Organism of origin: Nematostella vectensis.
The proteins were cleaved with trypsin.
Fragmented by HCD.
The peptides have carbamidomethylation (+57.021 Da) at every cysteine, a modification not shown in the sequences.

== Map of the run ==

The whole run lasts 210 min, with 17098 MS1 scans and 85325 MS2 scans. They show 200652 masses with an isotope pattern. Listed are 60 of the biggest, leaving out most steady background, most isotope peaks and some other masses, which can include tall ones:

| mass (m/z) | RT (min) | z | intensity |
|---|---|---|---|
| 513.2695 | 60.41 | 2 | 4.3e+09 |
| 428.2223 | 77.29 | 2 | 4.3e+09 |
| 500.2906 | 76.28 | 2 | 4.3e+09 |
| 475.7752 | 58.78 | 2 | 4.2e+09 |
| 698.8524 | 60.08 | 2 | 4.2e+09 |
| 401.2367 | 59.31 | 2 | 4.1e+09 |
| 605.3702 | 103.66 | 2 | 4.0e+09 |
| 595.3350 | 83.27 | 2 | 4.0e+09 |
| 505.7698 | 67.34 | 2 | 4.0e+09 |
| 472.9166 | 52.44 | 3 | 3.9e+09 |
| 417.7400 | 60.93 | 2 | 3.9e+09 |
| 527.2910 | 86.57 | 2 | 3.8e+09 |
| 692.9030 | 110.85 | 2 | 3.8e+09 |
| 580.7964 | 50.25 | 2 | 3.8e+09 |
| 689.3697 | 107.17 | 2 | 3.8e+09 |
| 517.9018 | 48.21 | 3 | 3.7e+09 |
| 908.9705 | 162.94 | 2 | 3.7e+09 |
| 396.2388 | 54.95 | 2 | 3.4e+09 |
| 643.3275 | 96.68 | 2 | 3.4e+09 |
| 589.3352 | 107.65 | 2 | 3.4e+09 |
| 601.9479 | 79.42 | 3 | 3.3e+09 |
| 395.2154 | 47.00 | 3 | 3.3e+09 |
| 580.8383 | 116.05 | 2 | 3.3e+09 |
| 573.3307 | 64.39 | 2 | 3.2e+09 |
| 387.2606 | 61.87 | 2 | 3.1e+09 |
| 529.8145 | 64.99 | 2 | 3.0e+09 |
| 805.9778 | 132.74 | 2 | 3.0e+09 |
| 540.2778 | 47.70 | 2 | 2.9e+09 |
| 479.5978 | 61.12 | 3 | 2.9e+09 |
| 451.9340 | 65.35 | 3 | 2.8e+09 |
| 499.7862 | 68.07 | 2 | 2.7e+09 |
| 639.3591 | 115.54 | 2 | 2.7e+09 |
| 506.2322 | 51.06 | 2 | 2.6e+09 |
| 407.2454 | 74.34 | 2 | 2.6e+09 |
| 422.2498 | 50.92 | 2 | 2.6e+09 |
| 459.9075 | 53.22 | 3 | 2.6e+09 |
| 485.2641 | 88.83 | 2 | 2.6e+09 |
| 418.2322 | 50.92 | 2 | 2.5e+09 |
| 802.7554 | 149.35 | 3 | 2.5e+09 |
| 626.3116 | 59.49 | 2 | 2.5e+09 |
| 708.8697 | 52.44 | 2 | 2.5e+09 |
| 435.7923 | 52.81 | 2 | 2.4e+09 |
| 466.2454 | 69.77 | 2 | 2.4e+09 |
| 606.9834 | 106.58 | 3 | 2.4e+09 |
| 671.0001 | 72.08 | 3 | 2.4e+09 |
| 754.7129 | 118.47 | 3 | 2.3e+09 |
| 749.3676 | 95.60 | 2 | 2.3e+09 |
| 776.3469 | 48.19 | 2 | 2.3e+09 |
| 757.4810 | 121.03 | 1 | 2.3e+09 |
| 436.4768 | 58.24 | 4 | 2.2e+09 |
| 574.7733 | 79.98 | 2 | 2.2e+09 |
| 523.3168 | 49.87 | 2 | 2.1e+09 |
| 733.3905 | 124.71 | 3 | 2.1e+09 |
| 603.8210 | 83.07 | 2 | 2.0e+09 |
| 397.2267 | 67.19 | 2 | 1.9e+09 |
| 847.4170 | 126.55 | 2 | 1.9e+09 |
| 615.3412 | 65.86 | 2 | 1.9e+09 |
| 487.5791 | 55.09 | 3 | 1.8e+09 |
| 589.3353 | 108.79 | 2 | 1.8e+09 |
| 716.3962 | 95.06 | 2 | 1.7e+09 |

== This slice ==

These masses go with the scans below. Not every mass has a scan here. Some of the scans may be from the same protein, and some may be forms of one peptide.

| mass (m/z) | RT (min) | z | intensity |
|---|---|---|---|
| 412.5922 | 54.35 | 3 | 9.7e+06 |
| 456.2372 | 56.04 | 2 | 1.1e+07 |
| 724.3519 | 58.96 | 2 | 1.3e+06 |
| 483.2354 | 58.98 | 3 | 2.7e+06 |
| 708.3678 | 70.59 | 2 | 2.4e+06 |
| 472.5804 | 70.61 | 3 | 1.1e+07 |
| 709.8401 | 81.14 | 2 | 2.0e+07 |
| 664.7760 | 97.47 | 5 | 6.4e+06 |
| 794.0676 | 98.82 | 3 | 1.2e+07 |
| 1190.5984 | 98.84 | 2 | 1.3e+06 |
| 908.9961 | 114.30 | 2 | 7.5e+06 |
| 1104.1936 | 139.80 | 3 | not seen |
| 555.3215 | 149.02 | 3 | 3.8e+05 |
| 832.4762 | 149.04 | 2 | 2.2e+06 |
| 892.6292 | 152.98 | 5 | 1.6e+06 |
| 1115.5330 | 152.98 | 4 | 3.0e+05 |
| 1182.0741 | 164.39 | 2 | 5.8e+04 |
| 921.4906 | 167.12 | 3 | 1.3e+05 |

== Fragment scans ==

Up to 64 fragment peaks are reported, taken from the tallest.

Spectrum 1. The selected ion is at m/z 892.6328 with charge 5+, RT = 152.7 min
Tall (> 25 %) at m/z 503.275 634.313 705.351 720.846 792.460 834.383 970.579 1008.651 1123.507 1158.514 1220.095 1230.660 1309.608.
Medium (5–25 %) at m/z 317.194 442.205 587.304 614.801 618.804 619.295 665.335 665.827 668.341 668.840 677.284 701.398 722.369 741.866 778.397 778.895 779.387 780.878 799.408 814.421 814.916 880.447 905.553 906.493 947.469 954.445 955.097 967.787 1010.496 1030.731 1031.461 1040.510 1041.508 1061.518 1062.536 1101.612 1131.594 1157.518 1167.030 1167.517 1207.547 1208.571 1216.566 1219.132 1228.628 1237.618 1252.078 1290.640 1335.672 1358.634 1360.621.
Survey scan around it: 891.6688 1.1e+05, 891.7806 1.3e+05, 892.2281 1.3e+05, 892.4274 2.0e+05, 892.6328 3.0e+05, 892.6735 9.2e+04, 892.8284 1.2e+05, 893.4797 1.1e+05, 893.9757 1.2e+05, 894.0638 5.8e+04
Fragment ions:
614.80	y10^2
618.80	b11^2
665.34	y11^2
668.34	b12^2
668.84	b12^2 M+1
701.40	y6
720.85	y12-17^2
741.87	b13^2
778.90	y13^2
814.42	y14^2
814.92	y14^2 M+1
954.45	y23^3
1123.51	b10
1335.67	b12
First choice: AAEQAHLWSELVFLYEKYEEYDNAVQTMMQHPTVAWK isolated at M+3 (leaning); AAEQAHLWSELVFLYEKYEEYDN[Deamidated]AVQTMMQHPTVAWK isolated at M+2 (doubtful)
Either deamidation, or the instrument picked a heavier isotope.
From: Clathrin heavy chain (NEMVEDRAFT_v1g163153, A7RVC0), if the peptide is right

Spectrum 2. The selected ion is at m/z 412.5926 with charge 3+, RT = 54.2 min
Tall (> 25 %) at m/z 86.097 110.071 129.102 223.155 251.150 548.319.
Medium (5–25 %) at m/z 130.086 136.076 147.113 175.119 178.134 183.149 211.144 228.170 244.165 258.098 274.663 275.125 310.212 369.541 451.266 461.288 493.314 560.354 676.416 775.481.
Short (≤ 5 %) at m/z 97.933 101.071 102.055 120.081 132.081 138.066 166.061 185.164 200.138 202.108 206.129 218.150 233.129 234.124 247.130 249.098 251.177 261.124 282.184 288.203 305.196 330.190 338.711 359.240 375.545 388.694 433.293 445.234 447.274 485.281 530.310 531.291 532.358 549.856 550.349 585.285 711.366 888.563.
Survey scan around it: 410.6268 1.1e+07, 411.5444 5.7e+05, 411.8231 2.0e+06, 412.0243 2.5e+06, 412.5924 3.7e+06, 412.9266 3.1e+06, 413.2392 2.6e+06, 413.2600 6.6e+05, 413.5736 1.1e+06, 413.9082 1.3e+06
Fragment ions:
86.10	imm. L/I
110.07	imm. H
136.08	imm. Y
175.12	y1
183.15	internal LP-28
211.14	internal LP
223.16	a2
228.17	internal VK
233.13	internal PY-28
251.15	b2
261.12	internal PY
274.66	y4^2
288.20	y2
310.21	internal PLV
330.19	b3-18
338.71	y5^2
433.29	a4
451.27	y3
461.29	b4
493.31	y8^2
530.31	y4-18
531.29	y4-17
532.36	a5
548.32	y4
549.86	y9^2
560.35	b5
676.42	y5
775.48	y6
888.56	y7
First choice: HLPLVKPYLR (confident)
From: Clathrin heavy chain (NEMVEDRAFT_v1g163153, A7RVC0)

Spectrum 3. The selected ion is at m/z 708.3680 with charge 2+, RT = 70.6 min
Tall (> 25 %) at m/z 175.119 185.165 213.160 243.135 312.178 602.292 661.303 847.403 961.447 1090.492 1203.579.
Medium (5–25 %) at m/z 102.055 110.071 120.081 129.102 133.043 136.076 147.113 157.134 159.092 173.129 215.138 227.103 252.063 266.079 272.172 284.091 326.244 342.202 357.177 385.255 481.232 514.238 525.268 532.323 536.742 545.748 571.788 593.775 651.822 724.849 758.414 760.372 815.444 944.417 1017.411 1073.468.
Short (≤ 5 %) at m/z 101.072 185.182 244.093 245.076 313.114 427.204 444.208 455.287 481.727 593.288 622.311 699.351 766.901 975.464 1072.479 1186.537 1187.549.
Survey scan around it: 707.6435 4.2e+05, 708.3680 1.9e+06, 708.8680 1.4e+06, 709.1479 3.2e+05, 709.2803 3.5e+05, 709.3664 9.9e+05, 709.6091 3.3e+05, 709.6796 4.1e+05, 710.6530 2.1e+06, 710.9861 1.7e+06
Fragment ions:
102.06	imm. E
110.07	imm. H
120.08	imm. F
175.12	y1
185.17	a2
213.16	b2
215.14	internal LE-28
243.14	internal LE
244.09	internal EN
312.18	y2
326.24	b3
342.20	internal VLE
357.18	internal LEN
427.20	y3
444.21	internal LENS
455.29	b4
481.23	y8^2
514.24	y4
536.74	y9-18^2
545.75	y9^2
593.29	y10-18^2
593.78	y10-17^2
602.29	y10^2
651.82	y11^2
661.30	y5
760.37	y6
847.40	y7
944.42	y8-17
961.45	y8
1072.48	y9-18
1073.47	y9-17
1090.49	y9
1186.54	y10-17
1187.55	y10-17 M+1
1203.58	y10
First choice: IVLENSVFSDHR (confident)
From: Clathrin heavy chain (NEMVEDRAFT_v1g163153, A7RVC0)

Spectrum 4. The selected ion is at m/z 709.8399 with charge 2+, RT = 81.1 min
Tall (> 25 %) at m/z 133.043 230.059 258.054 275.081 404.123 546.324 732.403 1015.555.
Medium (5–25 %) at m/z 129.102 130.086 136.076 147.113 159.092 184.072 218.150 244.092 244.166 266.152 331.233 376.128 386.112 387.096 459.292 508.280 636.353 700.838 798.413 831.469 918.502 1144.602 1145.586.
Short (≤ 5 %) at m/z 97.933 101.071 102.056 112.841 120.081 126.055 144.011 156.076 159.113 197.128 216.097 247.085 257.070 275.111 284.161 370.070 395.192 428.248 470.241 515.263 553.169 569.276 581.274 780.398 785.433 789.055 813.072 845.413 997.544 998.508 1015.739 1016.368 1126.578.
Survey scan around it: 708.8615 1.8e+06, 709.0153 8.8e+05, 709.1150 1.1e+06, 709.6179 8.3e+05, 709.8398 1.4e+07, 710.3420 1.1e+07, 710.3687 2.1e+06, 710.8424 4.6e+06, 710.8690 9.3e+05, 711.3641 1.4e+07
Fragment ions:
101.07	imm. Q
102.06	imm. E
129.10	y1-18
130.09	y1-17
133.04	a1
147.11	y1
159.09	imm. W
216.10	internal SQ
218.15	y2
244.09	internal NE
247.09	a2
257.07	b2-18
258.05	b2-17
275.08	b2
284.16	internal PSV
331.23	y3
376.13	a3
386.11	b3-18
387.10	b3-17
404.12	b3
459.29	y4
470.24	internal PSVW
508.28	y9^2
515.26	internal WSQL
546.32	y5
700.84	p-18^2
732.40	y6
831.47	y7
918.50	y8
997.54	y9-18
1015.56	y9
1126.58	y10-18
1144.60	y10
First choice: CNEPSVWSQLAK (confident)
From: Clathrin heavy chain (NEMVEDRAFT_v1g163153, A7RVC0)

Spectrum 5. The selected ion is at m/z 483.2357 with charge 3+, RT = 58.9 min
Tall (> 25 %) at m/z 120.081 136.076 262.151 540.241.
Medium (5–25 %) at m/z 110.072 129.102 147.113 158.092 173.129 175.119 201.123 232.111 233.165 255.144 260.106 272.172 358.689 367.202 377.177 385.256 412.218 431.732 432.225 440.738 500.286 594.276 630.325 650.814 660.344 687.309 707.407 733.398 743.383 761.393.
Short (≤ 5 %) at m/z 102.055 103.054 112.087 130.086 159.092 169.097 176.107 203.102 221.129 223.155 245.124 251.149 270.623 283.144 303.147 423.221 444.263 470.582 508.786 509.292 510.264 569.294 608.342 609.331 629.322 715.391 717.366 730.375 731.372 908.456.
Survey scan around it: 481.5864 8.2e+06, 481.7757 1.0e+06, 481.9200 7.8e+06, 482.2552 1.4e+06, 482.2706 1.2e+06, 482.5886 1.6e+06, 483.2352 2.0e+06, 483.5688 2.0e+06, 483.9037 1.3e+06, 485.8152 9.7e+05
Fragment ions:
102.06	imm. E
112.09	imm. R-17
120.08	imm. F
136.08	imm. Y
158.09	y1-17
175.12	y1
233.17	a2
245.12	y2-17
262.15	y2
270.62	y4^2
377.18	y3
540.24	y4
594.28	y9^2
650.81	y10^2
660.34	b5
687.31	y5
733.40	a6
743.38	b6-18
761.39	b6
908.46	b7
First choice: FLRENTFYDSR (confident)
From: Clathrin heavy chain (NEMVEDRAFT_v1g163153, A7RVC0)

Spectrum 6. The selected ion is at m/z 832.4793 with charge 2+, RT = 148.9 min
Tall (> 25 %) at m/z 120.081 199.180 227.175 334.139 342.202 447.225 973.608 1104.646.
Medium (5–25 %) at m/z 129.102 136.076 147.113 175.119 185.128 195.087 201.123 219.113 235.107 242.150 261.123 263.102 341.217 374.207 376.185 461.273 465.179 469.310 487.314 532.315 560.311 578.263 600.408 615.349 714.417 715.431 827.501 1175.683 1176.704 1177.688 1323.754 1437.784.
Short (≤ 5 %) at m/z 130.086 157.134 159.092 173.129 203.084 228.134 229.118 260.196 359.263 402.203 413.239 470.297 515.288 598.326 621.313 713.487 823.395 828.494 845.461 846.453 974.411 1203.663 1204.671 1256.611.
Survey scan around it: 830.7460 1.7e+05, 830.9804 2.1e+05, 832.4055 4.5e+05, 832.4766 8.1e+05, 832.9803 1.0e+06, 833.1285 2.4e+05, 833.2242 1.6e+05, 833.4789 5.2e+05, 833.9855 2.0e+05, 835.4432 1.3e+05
Fragment ions:
120.08	imm. F
129.10	y1-18
130.09	y1-17
136.08	imm. Y
147.11	y1
199.18	a2
201.12	internal ID-28
203.08	internal AM
219.11	internal FA
227.18	b2
228.13	internal QV
229.12	internal ID
235.11	internal DF-28
242.15	internal IQ
260.20	y2
261.12	internal PY
263.10	internal DF
334.14	internal DFA
341.22	internal IQV
342.20	b3
359.26	y3
374.21	internal PYI
376.19	internal IDF
447.23	internal IDFA
465.18	internal DFAM
469.31	y4-18
470.30	y4-17
532.32	a5
560.31	b5
600.41	y5
615.35	internal PYIIQ
713.49	y6
714.42	internal PYIIQV
973.61	y8
1104.65	y9
1175.68	y10
1437.78	y12
First choice: LIDFAMPYIIQVLK (confident)
From: Clathrin heavy chain (NEMVEDRAFT_v1g163153, A7RVC0)

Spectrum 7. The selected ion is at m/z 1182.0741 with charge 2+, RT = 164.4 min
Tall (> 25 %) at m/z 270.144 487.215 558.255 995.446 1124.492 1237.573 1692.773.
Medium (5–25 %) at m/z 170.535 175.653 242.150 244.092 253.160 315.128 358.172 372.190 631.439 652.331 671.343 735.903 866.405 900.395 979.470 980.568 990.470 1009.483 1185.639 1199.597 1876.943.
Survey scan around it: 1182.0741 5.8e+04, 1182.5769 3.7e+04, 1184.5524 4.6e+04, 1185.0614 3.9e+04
Fragment ions:
244.09	internal NE
358.17	b3
487.22	b4
558.26	b5
671.34	b6
866.41	y7
900.40	b8
995.45	y8
1124.49	y9
1237.57	y10
1876.94	y16
First choice: [Carbamyl]-SINEALNDLLIEEEDYNGLR (tentative)
From: Clathrin heavy chain (NEMVEDRAFT_v1g163153, A7RVC0), if the peptide is right

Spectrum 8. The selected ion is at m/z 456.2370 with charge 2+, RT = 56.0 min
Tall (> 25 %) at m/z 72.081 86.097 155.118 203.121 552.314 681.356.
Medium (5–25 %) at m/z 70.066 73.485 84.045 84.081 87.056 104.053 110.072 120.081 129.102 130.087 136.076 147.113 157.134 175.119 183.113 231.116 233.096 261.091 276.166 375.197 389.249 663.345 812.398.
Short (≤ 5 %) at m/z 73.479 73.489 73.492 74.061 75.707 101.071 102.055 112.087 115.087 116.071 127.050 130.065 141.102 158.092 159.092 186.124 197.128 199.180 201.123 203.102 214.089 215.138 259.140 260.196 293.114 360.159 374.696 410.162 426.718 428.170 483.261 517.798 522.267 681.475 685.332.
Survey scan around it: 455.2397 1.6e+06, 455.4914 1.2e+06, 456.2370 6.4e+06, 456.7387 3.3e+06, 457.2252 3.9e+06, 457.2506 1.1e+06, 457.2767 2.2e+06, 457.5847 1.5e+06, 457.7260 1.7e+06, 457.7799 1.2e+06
Fragment ions:
72.08	imm. V
74.06	imm. T
84.05	imm. E-18
86.10	imm. L/I
102.06	imm. E
104.05	imm. M
112.09	imm. R-17
136.08	imm. Y
158.09	y1-17
175.12	y1
197.13	internal IT-18
203.12	a2
215.14	internal IT
231.12	b2
233.10	internal ME-28
259.14	y2-17
261.09	internal ME
276.17	y2
293.11	internal EY
360.16	b3
389.25	y3
552.31	y4
663.35	y5-18
681.36	y5
812.40	y6
First choice: VMEYITR (confident)
From: Clathrin heavy chain (NEMVEDRAFT_v1g163153, A7RVC0)

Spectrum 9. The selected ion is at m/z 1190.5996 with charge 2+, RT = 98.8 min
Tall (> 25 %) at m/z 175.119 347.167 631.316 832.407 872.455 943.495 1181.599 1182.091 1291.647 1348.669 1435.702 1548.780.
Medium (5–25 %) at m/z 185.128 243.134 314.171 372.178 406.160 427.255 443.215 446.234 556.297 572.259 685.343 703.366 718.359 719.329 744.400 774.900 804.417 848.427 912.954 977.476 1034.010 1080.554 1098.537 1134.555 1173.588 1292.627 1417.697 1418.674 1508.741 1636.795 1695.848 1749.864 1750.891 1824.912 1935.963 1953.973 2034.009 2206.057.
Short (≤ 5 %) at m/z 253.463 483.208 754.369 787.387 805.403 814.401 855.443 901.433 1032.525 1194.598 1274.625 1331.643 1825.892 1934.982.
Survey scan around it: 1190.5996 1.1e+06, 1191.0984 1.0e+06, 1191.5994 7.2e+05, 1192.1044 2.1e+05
Fragment ions:
175.12	y1
185.13	b2
243.13	internal EL
314.17	b3
347.17	y3
372.18	internal ELE
406.16	internal EEF
427.26	b4
443.22	internal AELE
446.23	y4
556.30	b5
631.32	y6
685.34	b6
718.36	y14^2
744.40	y7
774.90	y15^2
804.42	a7
814.40	b7-18
832.41	b7
848.43	y16^2
872.46	y8
912.95	y17^2
943.50	y9
977.48	y18^2
1032.53	b9
1034.01	y19^2
1080.55	y10
1098.54	y20^2
1181.60	p-18^2
1182.09	p-17^2
1194.60	y11
1274.63	y12-17
1291.65	y12
1331.64	y13-17
1348.67	y13
1417.70	y14-18
1418.67	y14-17
1435.70	y14
1508.74	b14
1548.78	y15
1636.80	b15
1695.85	y16
1749.86	b16
1824.91	y17
2034.01	b19
2206.06	b21
First choice: LAELEEFISGPNHAQIGQVGDR (confident)
From: Clathrin heavy chain (NEMVEDRAFT_v1g163153, A7RVC0)

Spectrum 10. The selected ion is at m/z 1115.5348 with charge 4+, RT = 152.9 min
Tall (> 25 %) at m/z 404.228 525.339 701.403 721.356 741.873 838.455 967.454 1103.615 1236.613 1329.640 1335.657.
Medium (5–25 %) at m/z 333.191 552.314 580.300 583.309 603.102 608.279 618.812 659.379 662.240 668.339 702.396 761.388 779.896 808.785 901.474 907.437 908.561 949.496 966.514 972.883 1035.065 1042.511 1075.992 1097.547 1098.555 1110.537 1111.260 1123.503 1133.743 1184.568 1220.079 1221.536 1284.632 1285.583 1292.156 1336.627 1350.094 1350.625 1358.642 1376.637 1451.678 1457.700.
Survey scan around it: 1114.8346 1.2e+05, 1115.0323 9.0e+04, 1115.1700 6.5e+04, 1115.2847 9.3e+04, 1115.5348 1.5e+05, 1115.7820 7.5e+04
Fragment ions:
333.19	y2
404.23	y3
608.28	b6
618.81	b11^2
668.34	b12^2
701.40	y6
721.36	b7
741.87	b13^2
838.46	y7
907.44	b8
949.50	y8-17
966.51	y8
1097.55	y9
1098.56	y9 M+1
1110.54	p-18^4
1123.50	b10
1221.54	y20^2
1236.61	b11
1285.58	y21^2
1329.64	y11
1335.66	b12
1350.09	y22^2
1457.70	y12
First choice: AAEQAHLWSELVFLYEKYEEYDN[Deamidated]AVQTMMQHPTVAWK isolated at M+2 (tentative); AAEQAHLWSELVFLYEKYEEYDNAVQTMMQHPTVAWK isolated at M+3 (doubtful)
Either deamidation, or the instrument picked a heavier isotope.
From: Clathrin heavy chain (NEMVEDRAFT_v1g163153, A7RVC0)

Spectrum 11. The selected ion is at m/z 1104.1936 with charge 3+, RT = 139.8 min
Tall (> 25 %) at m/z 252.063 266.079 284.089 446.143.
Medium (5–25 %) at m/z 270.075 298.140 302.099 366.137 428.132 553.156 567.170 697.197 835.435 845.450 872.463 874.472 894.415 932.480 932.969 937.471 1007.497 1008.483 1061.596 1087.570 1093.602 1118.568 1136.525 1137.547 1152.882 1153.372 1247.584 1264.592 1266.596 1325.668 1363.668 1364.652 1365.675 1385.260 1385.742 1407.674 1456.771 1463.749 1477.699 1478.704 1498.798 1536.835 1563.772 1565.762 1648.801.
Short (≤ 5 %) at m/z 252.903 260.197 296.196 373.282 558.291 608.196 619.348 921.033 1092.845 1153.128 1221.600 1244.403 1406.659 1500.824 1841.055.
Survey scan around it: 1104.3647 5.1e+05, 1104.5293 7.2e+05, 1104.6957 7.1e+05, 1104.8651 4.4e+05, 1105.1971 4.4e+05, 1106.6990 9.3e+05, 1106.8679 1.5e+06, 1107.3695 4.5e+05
Fragment ions: none made
First choice: unidentified

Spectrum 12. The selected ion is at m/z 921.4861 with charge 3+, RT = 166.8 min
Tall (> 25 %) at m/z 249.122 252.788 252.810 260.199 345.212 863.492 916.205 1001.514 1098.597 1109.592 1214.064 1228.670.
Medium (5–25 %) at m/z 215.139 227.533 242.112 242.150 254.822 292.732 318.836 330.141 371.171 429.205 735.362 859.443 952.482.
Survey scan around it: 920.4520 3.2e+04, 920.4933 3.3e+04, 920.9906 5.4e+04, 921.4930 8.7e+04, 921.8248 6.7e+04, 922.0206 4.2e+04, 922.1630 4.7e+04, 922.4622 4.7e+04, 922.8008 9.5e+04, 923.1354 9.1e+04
Fragment ions: none made
First choice: unidentified

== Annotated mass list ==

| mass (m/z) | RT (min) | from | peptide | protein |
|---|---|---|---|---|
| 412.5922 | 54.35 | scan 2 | HLPLVKPYLR | Clathrin heavy chain (A7RVC0) |
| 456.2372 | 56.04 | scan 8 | VMEYITR | Clathrin heavy chain (A7RVC0) |
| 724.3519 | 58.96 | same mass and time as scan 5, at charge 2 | FLRENTFYDSR | Clathrin heavy chain (A7RVC0) |
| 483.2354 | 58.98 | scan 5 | FLRENTFYDSR | Clathrin heavy chain (A7RVC0) |
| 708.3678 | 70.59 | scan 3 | IVLENSVFSDHR | Clathrin heavy chain (A7RVC0) |
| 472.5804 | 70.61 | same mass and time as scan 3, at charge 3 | IVLENSVFSDHR | Clathrin heavy chain (A7RVC0) |
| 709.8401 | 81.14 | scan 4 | CNEPSVWSQLAK | Clathrin heavy chain (A7RVC0) |
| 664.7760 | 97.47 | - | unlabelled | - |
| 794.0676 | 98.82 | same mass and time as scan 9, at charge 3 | LAELEEFISGPNHAQIGQVGDR | Clathrin heavy chain (A7RVC0) |
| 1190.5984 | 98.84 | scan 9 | LAELEEFISGPNHAQIGQVGDR | Clathrin heavy chain (A7RVC0) |
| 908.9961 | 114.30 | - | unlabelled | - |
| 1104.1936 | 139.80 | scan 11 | unlabelled | - |
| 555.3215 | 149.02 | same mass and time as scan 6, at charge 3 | LIDFAMPYIIQVLK | Clathrin heavy chain (A7RVC0) |
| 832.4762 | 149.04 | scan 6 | LIDFAMPYIIQVLK | Clathrin heavy chain (A7RVC0) |
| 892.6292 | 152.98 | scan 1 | AAEQAHLWSELVFLYEKYEEYDNAVQTMMQHPTVAWK isolated at M+3 (uncertain) | Clathrin heavy chain (A7RVC0), if the peptide is right |
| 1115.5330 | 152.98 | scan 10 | AAEQAHLWSELVFLYEKYEEYDN[Deamidated]AVQTMMQHPTVAWK isolated at M+2 (uncertain) | Clathrin heavy chain (A7RVC0) |
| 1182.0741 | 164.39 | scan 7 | [Carbamyl]-SINEALNDLLIEEEDYNGLR (only a guess) | Clathrin heavy chain (A7RVC0), if the peptide is right |
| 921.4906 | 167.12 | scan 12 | unlabelled | - |

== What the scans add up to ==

- Scans 2, 3, 4, 5, 6, 8, 9 and 10: 8 peptides of Clathrin heavy chain (NEMVEDRAFT_v1g163153, A7RVC0). These scans cover residues 894-904, 1012-1023, 1041-1047, 1103-1114, 1184-1205, 1352-1388, 1445-1454 and 1592-1605 of its 1677 residues. Scans 1 and 7 may belong here too.